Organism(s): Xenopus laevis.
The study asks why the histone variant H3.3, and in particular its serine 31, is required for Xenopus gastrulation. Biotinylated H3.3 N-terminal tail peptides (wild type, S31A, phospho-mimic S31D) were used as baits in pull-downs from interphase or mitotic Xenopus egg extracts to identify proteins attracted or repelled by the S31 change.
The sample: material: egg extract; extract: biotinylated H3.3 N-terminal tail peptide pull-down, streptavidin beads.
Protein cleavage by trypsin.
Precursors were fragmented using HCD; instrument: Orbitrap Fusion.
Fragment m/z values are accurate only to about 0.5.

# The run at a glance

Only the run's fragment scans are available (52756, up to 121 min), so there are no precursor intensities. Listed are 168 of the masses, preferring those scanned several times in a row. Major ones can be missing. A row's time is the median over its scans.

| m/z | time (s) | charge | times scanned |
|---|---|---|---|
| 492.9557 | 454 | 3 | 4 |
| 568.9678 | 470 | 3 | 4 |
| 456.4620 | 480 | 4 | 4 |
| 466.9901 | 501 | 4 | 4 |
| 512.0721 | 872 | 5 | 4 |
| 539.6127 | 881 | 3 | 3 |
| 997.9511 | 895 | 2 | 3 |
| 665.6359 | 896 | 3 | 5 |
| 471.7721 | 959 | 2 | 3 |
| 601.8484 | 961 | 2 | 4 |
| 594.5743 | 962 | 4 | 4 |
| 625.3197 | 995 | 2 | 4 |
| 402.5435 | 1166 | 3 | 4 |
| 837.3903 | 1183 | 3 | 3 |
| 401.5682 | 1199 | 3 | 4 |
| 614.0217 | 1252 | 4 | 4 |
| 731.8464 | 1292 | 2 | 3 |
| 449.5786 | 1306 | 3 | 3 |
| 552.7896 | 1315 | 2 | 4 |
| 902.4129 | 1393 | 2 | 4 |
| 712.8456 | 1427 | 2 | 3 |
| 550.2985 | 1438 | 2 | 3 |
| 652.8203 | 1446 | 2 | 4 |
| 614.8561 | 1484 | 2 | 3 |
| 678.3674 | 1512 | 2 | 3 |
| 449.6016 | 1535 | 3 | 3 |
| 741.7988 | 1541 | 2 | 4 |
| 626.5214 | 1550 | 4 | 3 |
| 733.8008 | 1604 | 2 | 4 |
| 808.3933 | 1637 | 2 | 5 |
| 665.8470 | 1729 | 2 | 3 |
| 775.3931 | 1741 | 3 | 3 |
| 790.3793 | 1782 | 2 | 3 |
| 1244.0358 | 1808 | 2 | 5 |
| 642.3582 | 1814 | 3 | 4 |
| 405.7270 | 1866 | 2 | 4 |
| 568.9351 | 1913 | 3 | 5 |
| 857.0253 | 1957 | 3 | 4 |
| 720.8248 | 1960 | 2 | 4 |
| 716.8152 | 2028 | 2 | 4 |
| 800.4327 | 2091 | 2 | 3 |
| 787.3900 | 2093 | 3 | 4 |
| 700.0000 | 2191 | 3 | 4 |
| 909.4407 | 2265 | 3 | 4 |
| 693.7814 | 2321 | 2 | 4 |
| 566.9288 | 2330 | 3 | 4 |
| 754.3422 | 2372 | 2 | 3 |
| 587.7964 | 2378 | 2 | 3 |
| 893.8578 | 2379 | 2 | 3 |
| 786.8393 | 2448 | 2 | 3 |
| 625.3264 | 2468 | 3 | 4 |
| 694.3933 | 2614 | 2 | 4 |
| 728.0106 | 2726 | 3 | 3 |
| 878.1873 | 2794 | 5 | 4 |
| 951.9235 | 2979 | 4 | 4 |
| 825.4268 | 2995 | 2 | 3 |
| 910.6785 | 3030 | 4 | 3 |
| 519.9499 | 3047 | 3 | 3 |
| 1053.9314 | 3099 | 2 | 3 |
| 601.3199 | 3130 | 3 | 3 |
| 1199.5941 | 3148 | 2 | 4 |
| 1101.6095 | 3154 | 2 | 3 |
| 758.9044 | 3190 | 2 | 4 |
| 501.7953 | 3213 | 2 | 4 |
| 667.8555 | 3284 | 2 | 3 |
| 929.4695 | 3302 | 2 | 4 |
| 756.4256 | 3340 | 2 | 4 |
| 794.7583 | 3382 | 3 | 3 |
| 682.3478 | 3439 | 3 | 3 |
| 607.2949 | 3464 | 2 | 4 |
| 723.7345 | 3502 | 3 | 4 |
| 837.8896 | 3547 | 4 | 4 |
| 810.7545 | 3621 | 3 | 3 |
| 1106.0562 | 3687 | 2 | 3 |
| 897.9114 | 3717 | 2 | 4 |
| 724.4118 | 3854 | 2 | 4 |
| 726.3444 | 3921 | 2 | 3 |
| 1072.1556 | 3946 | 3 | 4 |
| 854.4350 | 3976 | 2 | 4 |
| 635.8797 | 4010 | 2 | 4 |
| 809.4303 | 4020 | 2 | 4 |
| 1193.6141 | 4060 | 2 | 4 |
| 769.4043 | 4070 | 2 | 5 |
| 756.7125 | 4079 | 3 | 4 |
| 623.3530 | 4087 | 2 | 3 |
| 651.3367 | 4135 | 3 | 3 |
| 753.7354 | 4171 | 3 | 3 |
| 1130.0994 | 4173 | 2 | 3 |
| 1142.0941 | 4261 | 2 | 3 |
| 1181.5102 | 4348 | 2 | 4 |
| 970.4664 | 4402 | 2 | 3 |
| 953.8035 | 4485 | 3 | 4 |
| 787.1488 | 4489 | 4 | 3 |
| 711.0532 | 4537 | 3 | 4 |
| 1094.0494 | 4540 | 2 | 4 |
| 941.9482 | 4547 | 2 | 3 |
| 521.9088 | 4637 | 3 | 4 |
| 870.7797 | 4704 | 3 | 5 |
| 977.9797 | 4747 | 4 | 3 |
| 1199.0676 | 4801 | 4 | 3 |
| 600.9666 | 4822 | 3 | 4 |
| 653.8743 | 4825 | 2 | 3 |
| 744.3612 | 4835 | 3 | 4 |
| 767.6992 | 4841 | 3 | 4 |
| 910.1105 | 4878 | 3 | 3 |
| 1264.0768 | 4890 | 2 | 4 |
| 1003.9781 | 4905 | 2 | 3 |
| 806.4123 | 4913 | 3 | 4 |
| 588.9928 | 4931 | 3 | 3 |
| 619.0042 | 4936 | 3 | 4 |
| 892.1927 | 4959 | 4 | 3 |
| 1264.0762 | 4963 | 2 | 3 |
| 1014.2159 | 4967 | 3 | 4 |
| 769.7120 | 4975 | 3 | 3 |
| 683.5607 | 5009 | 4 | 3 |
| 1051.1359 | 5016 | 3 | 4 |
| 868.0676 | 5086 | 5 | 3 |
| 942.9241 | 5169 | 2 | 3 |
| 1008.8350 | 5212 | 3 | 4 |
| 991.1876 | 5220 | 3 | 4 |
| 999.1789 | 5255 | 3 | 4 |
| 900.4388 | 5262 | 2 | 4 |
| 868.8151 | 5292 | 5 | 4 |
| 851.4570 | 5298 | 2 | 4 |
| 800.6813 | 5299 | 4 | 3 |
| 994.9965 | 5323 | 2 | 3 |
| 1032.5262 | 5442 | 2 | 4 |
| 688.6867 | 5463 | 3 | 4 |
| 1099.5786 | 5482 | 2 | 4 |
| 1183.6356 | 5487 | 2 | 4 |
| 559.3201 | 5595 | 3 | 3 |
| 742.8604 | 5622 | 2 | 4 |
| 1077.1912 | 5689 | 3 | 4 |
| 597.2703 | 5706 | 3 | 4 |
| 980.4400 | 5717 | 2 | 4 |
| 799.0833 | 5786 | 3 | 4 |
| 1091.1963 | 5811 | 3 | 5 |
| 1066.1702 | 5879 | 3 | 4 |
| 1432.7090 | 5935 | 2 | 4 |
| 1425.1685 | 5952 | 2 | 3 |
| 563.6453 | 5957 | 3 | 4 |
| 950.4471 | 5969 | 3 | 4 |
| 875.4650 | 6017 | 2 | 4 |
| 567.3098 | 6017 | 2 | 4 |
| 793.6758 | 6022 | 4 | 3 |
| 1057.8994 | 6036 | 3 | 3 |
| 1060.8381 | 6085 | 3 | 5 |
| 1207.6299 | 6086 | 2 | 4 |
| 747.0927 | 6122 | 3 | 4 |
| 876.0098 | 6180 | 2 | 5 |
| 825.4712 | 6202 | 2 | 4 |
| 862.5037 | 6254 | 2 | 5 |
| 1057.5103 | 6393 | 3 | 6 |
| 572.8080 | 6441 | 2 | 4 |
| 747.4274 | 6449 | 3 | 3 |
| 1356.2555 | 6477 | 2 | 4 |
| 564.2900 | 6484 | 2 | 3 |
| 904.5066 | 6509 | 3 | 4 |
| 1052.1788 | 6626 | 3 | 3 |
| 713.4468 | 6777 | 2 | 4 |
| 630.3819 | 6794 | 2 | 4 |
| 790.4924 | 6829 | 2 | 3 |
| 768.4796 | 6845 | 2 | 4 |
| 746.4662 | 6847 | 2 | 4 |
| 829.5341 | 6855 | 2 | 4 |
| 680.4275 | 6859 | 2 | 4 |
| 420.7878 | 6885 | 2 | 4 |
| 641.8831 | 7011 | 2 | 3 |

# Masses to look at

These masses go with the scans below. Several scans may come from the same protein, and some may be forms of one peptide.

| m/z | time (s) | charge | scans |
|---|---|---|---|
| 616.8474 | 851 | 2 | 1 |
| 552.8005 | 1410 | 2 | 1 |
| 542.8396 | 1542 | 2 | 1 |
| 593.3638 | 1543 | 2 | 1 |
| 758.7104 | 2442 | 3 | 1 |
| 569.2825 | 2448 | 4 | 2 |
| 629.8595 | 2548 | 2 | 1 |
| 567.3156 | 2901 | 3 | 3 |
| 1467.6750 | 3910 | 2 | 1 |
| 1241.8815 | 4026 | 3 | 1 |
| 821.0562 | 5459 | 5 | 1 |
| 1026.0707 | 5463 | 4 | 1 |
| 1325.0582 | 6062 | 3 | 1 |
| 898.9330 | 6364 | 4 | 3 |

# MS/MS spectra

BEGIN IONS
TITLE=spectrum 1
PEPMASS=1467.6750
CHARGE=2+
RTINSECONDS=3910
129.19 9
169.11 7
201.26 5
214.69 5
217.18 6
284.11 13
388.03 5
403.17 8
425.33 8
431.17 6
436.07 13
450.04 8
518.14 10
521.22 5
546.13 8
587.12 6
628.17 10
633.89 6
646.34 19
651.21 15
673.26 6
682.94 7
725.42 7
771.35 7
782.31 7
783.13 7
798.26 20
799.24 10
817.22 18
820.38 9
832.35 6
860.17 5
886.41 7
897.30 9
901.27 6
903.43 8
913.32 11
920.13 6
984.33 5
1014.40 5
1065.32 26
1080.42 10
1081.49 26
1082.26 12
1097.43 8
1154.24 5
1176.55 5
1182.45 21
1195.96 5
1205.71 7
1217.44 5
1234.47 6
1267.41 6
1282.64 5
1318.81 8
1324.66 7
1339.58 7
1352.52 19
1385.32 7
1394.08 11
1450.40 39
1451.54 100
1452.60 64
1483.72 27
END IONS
Matches: no reliable match

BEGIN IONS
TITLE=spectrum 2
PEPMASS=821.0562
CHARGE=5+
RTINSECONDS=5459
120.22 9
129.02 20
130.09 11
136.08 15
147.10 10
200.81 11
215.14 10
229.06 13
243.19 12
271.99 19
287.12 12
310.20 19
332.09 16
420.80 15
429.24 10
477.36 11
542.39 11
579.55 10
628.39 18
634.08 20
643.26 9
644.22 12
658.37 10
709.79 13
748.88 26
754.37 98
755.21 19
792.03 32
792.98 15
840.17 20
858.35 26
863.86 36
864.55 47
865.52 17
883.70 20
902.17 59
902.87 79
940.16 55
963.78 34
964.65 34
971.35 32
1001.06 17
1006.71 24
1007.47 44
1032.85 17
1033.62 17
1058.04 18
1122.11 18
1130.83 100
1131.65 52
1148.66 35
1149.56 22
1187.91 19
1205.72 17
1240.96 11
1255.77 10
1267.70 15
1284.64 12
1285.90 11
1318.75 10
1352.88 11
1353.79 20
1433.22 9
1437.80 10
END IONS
Matches:
  KEGNASGITLLEALDCIIPPQRPTNKPLRLPLQDVYK (0.90)
From: Elongation factor 1-alpha, oocyte form (P17508)
Identified fragments: 129.02 (y1-H2O), 136.08 (imm. Y), 147.10 (y1), 215.14 (b4++), 287.12 (a3), 310.20 (y2), 429.24 (b4), 644.22 (b7), 754.37 (y19+++), 792.03 (y20+++), 858.35 (b9), 863.86 (y22+++), 902.17 (y23+++), 940.16 (y24+++), 963.78 (y25+++), 971.35 (b10), 1006.71 (y26+++), 1033.62 (y17++), 1130.83 (y19++), 1267.70 (b13-NH3), 1284.64 (b13), 1352.88 (y23++)

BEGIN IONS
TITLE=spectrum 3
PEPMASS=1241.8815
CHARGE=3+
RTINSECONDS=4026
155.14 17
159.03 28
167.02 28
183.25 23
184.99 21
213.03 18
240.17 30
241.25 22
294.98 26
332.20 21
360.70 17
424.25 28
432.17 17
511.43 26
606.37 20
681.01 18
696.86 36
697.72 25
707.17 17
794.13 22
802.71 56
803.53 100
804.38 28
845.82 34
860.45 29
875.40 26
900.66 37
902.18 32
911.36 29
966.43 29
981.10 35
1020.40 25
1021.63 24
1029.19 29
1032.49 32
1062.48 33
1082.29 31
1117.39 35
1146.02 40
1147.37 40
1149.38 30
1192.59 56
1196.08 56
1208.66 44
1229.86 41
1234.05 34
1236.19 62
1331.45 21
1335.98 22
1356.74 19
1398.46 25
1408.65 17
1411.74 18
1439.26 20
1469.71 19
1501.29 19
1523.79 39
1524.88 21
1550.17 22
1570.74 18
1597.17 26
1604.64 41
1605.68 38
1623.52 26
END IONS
Matches:
  SAAGHSLSISTDETDDWETDPDFVNDIDEKEQR at M+1 (0.90)
From: Cortactin S homeolog (cttn.S, B7ZQN6)
Identified fragments: 213.03 (b5++ or b3-NH3), 424.25 (b5), 432.17 (y3), 511.43 (b6), 606.37 (b7-H2O), 696.86 (y11++), 911.36 (b10), 966.43 (y16-H2O++), 1032.49 (y8), 1234.05 (y20++), 1550.17 (y26++), 1604.64 (y13), 1605.68 (y13 13C)

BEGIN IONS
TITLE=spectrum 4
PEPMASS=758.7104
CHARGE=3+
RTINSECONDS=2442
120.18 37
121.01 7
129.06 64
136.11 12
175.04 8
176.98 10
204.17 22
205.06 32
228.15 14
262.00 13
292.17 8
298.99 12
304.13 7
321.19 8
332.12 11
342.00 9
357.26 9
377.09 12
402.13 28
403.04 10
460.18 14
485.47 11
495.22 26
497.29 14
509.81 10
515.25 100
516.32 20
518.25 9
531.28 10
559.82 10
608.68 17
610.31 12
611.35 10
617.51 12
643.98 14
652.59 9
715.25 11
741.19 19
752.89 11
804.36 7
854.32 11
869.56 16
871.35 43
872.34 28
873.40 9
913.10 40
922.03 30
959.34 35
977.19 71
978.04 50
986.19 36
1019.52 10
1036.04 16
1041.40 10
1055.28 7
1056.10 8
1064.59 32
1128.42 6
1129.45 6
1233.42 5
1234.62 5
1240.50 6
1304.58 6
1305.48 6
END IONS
Matches:
  FGVQTDRVDQSAVNFDYKGK (0.99)
From: Cortactin S homeolog (cttn.S, B7ZQN6)
Identified fragments: 120.18 (imm. F), 129.06 (y1-H2O), 136.11 (imm. Y), 176.98 (a2), 204.17 (y2), 205.06 (b2), 304.13 (b3), 332.12 (y3), 377.09 (y10+++), 495.22 (y4), 509.81 (b9++), 515.25 (b5-H2O), 516.32 (b5-H2O 13C), 610.31 (y5), 617.51 (b11++), 643.98 (b12-H2O++), 652.59 (b12++), 752.89 (p-H2O+++), 804.36 (b7), 854.32 (y7-NH3), 871.35 (y7), 872.34 (y7 13C), 913.10 (y16-H2O++), 922.03 (y16++), 986.19 (y17++), 1041.40 (y9), 1129.45 (b10-NH3), 1233.42 (b11), 1304.58 (b12), 1305.48 (b12 13C)

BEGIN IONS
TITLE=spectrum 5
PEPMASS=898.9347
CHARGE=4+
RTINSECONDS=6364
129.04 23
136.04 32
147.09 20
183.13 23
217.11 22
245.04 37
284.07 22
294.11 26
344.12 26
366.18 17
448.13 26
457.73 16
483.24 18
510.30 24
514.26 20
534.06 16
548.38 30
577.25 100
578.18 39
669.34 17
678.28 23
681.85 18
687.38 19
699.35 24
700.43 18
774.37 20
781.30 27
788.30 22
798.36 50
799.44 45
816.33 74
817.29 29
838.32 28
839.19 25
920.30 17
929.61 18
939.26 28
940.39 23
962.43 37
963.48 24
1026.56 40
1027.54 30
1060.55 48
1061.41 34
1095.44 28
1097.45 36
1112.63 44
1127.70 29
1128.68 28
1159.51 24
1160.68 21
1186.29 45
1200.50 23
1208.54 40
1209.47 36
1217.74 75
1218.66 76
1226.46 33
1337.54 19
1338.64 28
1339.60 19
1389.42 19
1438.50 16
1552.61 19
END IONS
Matches:
  IGYNPATVPFVPISGWHGDNMLEASTNM[+15.9949]PWFK (0.40)
  none of these (0.60)
From: Elongation factor 1-alpha, oocyte form (P17508) (or a close relative), if the peptide is right
Identified fragments: 129.04 (y1-H2O), 136.04 (imm. Y), 147.09 (y1), 294.11 (y2), 448.13 (b4), 577.25 (y4), 578.18 (y4 13C), 699.35 (b7-H2O), 798.36 (b8-H2O), 816.33 (b8), 817.29 (b8 13C), 838.32 (y6), 1026.56 (y8), 1027.54 (y8 13C), 1060.55 (b10), 1061.41 (b10 13C), 1097.45 (y9), 1112.63 (y19++), 1127.70 (b21++), 1159.51 (b11), 1160.68 (b11 13C), 1208.54 (y10-H2O or y21-H2O++), 1217.74 (y21++), 1226.46 (y10), 1339.60 (y11), 1389.42 (y24++), 1438.50 (y25++)

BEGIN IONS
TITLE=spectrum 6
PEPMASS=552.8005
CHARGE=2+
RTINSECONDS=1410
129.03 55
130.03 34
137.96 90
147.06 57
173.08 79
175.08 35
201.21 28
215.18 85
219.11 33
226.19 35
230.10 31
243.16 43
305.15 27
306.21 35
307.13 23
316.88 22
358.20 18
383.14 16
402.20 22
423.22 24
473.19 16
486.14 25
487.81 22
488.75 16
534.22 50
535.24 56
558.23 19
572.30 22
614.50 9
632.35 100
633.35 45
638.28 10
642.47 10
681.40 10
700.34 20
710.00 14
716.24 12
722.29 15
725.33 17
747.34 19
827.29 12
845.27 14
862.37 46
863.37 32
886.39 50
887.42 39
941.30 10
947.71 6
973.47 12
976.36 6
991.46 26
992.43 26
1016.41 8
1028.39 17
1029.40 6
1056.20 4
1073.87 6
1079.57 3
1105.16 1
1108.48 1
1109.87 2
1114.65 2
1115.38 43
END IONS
Matches:
  LEDDPKFLK (0.99)
From: Elongation factor 1-alpha, oocyte form (P17508) (or a close relative)
Identified fragments: 129.03 (y1-H2O), 147.06 (y1), 215.18 (a2), 243.16 (b2), 316.88 (y5++), 358.20 (b3), 473.19 (b4), 535.24 (y4), 632.35 (y5), 633.35 (y5 13C), 747.34 (y6), 827.29 (b7-H2O), 845.27 (b7), 862.37 (y7), 863.37 (y7 13C), 973.47 (y8-H2O), 991.46 (y8)

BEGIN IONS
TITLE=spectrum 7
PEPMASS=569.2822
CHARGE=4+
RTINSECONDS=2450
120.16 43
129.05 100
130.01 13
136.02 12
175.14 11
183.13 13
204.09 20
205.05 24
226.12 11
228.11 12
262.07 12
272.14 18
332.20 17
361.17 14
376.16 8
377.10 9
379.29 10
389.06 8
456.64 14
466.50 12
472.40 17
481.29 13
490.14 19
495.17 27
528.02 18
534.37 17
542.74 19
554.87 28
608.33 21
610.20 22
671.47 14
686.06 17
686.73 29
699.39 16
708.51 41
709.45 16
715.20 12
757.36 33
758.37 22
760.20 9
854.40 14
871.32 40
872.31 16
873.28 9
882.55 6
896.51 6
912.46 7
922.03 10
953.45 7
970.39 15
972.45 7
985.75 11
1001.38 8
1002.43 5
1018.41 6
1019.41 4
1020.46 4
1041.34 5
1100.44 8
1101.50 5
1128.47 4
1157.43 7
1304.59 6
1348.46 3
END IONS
The same neutral mass as scan 4, at another charge and at about the same time. Recurring here: that scan's y3, y4, y5, y7, y9, y10+++, y16++ and y17++.
Matches:
  FGVQTDRVDQSAVNFDYKGK (0.99)
From: Cortactin S homeolog (cttn.S, B7ZQN6)
Identified fragments: 120.16 (imm. F), 129.05 (y1-H2O), 136.02 (imm. Y), 204.09 (y2), 205.05 (b2), 332.20 (y3), 377.10 (y10+++), 379.29 (y6++), 495.17 (y4), 608.33 (b11-H2O++), 610.20 (y5), 686.73 (y12++), 757.36 (y6), 854.40 (y7-NH3), 871.32 (y7), 872.31 (y7 13C), 922.03 (y16++), 953.45 (y8-NH3), 970.39 (y8), 985.75 (y17++), 1001.38 (b9-NH3), 1002.43 (b9-NH3 13C), 1018.41 (b9), 1019.41 (b9 13C), 1041.34 (y9), 1304.59 (b12)

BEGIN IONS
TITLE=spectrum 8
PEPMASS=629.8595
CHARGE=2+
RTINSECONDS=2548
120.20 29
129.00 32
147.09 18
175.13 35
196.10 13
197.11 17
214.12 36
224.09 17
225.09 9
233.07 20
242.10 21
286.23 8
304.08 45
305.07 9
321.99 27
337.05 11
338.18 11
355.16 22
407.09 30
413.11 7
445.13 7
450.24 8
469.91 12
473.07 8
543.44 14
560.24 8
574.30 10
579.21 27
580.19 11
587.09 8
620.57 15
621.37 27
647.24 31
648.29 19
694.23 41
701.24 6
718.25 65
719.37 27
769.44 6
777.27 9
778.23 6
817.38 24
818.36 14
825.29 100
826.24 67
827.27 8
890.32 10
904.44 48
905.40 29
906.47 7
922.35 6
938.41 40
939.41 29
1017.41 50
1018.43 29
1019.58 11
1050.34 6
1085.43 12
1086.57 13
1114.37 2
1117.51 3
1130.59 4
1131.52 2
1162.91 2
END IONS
Matches:
  QLLSVASSGLQR (0.99)
From: Nucleoporin p58/p45 (XELAEV_18016222mg, A0A974DLX0)
Identified fragments: 175.13 (y1), 214.12 (a2), 224.09 (b2-H2O), 242.10 (b2), 286.23 (y2-NH3), 355.16 (b3), 560.24 (y5), 647.24 (y6), 701.24 (y7-NH3), 718.25 (y7), 719.37 (y7 13C), 769.44 (b8-NH3), 817.38 (y8), 818.36 (y8 13C), 825.29 (b9-H2O), 826.24 (b9-H2O 13C), 904.44 (y9), 905.40 (y9 13C), 938.41 (b10-H2O), 1017.41 (y10), 1018.43 (y10 13C), 1130.59 (y11), 1131.52 (y11 13C)

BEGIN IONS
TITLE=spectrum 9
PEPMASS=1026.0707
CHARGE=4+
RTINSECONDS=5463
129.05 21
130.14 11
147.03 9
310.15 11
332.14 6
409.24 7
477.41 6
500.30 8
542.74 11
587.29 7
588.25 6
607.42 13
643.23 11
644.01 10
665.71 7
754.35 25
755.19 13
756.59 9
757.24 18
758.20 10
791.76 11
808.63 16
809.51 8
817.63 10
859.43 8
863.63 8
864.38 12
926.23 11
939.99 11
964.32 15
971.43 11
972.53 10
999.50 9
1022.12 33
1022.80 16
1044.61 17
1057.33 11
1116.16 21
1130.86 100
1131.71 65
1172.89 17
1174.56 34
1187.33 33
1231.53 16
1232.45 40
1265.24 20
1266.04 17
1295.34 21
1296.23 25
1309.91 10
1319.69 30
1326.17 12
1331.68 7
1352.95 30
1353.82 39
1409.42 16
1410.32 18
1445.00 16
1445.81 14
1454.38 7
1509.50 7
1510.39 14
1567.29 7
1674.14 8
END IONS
The same neutral mass as scan 2, at another charge and at about the same time. Shared peaks include that scan's b10, y1, y2, y19++, y19+++, y23++ and y24+++.
Matches:
  KEGNASGITLLEALDCIIPPQRPTNKPLRLPLQDVYK (0.90)
From: Elongation factor 1-alpha, oocyte form (P17508)
Identified fragments: 129.05 (y1-H2O), 147.03 (y1), 310.15 (y2), 409.24 (y3), 477.41 (b10-H2O++), 500.30 (b5), 542.74 (b11++), 587.29 (b6), 607.42 (b12++), 643.23 (b13++), 754.35 (y19+++), 757.24 (b8 or b15++), 808.63 (b16++), 939.99 (y24+++), 971.43 (b10), 1044.61 (y27+++), 1130.86 (y19++), 1187.33 (y20++), 1295.34 (y22++), 1352.95 (y23++), 1409.42 (y24++), 1445.00 (y25++), 1509.50 (y26++)

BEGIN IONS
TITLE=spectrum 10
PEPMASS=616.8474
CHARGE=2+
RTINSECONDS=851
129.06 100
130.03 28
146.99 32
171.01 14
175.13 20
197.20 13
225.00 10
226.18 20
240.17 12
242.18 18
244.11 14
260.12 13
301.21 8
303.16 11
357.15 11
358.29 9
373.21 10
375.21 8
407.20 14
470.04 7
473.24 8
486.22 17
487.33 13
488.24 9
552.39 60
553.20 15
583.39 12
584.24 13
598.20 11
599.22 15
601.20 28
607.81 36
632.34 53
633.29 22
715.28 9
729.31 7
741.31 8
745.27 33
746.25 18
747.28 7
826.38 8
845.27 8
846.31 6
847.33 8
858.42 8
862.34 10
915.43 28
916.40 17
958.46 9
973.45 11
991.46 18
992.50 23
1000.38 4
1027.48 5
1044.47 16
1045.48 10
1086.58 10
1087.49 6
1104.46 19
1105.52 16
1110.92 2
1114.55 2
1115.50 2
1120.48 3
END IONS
Relative to scan 6, the neutral mass is about 128.09 Da heavier. The peaks in common include that scan's y1, y5, y7 and y8. Shifted by that mass: that scan's b3 to 486.22 (b4 here), b4 to 601.20 (b5 here), b7 to 973.45 (b8 here).
Matches:
  KLEDDPKFLK (0.99)
From: Elongation factor 1-alpha, oocyte form (P17508) (or a close relative)
Identified fragments: 129.06 (y1-H2O), 146.99 (y1), 242.18 (b2), 260.12 (y2), 301.21 (b5++), 407.20 (y3), 486.22 (b4), 584.24 (b5-NH3), 601.20 (b5), 607.81 (p-H2O++), 632.34 (y5), 633.29 (y5 13C), 729.31 (y6-H2O), 826.38 (b7), 845.27 (y7-NH3), 862.34 (y7), 973.45 (b8), 991.46 (y8), 1086.58 (b9), 1104.46 (y9), 1105.52 (y9 13C)

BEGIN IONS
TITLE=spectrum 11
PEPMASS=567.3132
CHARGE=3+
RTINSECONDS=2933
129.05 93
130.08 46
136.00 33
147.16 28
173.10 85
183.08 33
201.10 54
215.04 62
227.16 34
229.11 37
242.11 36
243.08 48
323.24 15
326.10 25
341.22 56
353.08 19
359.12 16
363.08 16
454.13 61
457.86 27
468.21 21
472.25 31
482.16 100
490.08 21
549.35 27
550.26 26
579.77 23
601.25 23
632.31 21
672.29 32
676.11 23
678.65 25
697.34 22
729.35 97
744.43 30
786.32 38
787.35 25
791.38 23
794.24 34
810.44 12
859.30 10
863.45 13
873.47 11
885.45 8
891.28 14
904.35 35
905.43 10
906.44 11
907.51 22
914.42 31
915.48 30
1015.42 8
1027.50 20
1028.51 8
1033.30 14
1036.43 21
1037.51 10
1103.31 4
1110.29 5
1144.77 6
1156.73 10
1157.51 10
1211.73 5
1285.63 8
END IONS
Matches:
  IETAEELKNAEIALR (0.99)
From: Nucleoporin p58/p45 (XELAEV_18016222mg, A0A974DLX0)
Identified fragments: 215.04 (a2), 243.08 (b2), 326.10 (b3-H2O), 341.22 (y3-H2O), 359.12 (y3), 457.86 (y8++ or b8++), 472.25 (y4), 601.25 (y5), 672.29 (y6), 678.65 (y12++), 729.35 (y13++), 786.32 (b7 or y7), 794.24 (y14++), 914.42 (b8 or y8), 1027.50 (y9), 1028.51 (b9), 1156.73 (y10), 1285.63 (y11)

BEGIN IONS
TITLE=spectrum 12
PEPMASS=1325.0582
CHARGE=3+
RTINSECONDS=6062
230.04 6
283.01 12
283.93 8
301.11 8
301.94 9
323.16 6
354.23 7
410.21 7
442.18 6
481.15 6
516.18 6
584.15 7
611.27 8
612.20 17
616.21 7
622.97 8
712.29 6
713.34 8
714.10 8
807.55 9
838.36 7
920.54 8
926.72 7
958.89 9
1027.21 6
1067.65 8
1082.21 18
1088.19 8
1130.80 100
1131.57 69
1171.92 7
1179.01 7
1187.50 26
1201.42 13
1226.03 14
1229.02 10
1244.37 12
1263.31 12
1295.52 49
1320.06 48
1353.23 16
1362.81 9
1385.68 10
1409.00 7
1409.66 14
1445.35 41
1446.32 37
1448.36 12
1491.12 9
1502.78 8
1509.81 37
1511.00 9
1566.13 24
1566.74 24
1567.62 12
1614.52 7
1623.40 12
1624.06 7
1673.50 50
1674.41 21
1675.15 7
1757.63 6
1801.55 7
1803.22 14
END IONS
Compared with scan 2, the neutral mass is about 128.09 Da lighter. The peaks in common include that scan's y19++ and y23++. Moved by the same mass: scan 2's b4 to 301.11 (b3 here), b7 to 516.18 (b6 here).
Matches:
  EGNASGITLLEALDCIIPPQRPTNKPLRLPLQDVYK (0.90)
From: Elongation factor 1-alpha, oocyte form (P17508)
Identified fragments: 283.01 (b3-H2O), 301.11 (b3), 354.23 (b4-H2O), 442.18 (b5-NH3), 516.18 (b6), 611.27 (b7-H2O), 612.20 (b7-NH3), 622.97 (y10++), 712.29 (b8-H2O), 713.34 (b8-NH3), 1067.65 (b11-H2O), 1082.21 (y18++ or y28+++), 1130.80 (y19++), 1187.50 (y20++), 1201.42 (y32+++), 1263.31 (y34+++), 1295.52 (y22++), 1353.23 (y23++), 1409.66 (y24++), 1509.81 (y26++), 1566.13 (y27++), 1801.55 (y32++)

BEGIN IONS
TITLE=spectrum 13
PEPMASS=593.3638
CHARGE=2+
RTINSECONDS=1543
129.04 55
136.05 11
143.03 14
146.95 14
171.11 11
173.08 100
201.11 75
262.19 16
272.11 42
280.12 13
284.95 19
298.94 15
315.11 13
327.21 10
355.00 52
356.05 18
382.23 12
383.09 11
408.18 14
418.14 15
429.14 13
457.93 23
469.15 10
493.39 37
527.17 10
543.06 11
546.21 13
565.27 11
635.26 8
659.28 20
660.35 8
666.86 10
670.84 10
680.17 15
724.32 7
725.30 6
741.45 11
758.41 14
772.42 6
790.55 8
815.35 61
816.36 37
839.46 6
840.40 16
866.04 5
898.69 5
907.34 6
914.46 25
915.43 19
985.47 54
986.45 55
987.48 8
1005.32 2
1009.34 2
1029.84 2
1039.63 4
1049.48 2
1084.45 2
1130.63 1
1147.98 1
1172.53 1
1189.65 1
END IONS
Matches:
  TVAVGVIKGVDK (0.99)
From: Elongation factor 1-alpha, oocyte form (P17508) (or a close relative)
Identified fragments: 129.04 (y1-H2O), 146.95 (y1), 173.08 (a2), 201.11 (b2), 262.19 (y2), 272.11 (b3), 408.18 (y8++), 418.14 (y4), 457.93 (y9++), 493.39 (y10++), 527.17 (b6), 546.21 (y5), 659.28 (y6), 660.35 (y6 13C), 741.45 (y7-NH3), 758.41 (y7), 815.35 (y8), 816.36 (y8 13C), 907.34 (b10-NH3), 914.46 (y9), 985.47 (y10), 1039.63 (b11), 1084.45 (y11)

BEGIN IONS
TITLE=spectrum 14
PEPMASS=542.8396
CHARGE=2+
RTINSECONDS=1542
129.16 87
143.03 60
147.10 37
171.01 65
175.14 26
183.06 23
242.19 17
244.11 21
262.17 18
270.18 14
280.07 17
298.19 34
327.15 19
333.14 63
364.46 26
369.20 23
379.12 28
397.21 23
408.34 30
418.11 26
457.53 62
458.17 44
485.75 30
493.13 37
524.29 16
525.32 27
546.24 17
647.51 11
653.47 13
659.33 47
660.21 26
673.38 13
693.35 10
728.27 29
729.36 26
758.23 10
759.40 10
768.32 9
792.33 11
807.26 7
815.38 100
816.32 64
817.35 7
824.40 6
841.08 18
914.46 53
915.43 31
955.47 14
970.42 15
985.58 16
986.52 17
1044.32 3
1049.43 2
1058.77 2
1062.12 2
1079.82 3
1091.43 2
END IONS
Relative to scan 13, this peptide measures about 101.05 Da lighter. Recurring here: scan 13's y5, y6, y8, y8++, y9, y9++, y10 and y10++. Shifted by that mass: scan 13's b3 to 171.01 (b2 here).
Matches:
  VAVGVIKGVDK (0.99)
From: Elongation factor 1-alpha, oocyte form (P17508) (or a close relative)
Identified fragments: 143.03 (a2), 147.10 (y1), 171.01 (b2), 242.19 (a3), 244.11 (y2-H2O), 262.17 (y2), 270.18 (b3), 327.15 (b4), 408.34 (y8++), 418.11 (y4), 457.53 (y9++), 493.13 (y10++), 546.24 (y5), 659.33 (y6), 660.21 (y6 13C), 815.38 (y8), 816.32 (y8 13C), 914.46 (y9), 915.43 (y9 13C), 985.58 (y10)

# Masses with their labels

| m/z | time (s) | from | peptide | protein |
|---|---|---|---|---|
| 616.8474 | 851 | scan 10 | KLEDDPKFLK | Elongation factor 1-alpha, oocyte form (P17508) (or a close relative) |
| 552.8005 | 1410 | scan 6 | LEDDPKFLK | Elongation factor 1-alpha, oocyte form (P17508) (or a close relative) |
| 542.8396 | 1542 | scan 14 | VAVGVIKGVDK | Elongation factor 1-alpha, oocyte form (P17508) (or a close relative) |
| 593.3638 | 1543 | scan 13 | TVAVGVIKGVDK | Elongation factor 1-alpha, oocyte form (P17508) (or a close relative) |
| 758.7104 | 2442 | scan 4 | FGVQTDRVDQSAVNFDYKGK | cttn.S |
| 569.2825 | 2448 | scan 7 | FGVQTDRVDQSAVNFDYKGK | cttn.S |
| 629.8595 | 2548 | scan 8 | QLLSVASSGLQR | Nucleoporin p58/p45 (A0A974DLX0) |
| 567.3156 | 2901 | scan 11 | IETAEELKNAEIALR | Nucleoporin p58/p45 (A0A974DLX0) |
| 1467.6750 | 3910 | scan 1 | not assigned | - |
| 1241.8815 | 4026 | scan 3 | SAAGHSLSISTDETDDWETDPDFVNDIDEKEQR at M+1 | cttn.S |
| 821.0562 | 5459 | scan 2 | KEGNASGITLLEALDCIIPPQRPTNKPLRLPLQDVYK | Elongation factor 1-alpha, oocyte form (P17508) |
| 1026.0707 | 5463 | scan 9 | KEGNASGITLLEALDCIIPPQRPTNKPLRLPLQDVYK | Elongation factor 1-alpha, oocyte form (P17508) |
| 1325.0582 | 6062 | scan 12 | EGNASGITLLEALDCIIPPQRPTNKPLRLPLQDVYK | Elongation factor 1-alpha, oocyte form (P17508) |
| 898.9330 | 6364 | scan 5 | IGYNPATVPFVPISGWHGDNMLEASTNM[+15.9949]PWFK (only a guess) | Elongation factor 1-alpha, oocyte form (P17508) (or a close relative), if the peptide is right |

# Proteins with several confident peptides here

- Scans 2, 6, 9, 10, 12, 13 and 14: 6 peptides of Elongation factor 1-alpha, oocyte form (P17508). These scans cover residues 219-255, 386-395 and 432-443 of its 461 residues. 4 of the peptides could also come from a close relative. Scan 5 may belong here too.
- Scans 3, 4 and 7: 2 peptides of Cortactin S homeolog (cttn.S, B7ZQN6). These scans cover residues 4-36 and 123-142 of its 530 residues.
- Scans 8 and 11: 2 peptides of Nucleoporin p58/p45 (XELAEV_18016222mg, A0A974DLX0). These scans cover residues 326-337 and 347-361 of its 632 residues.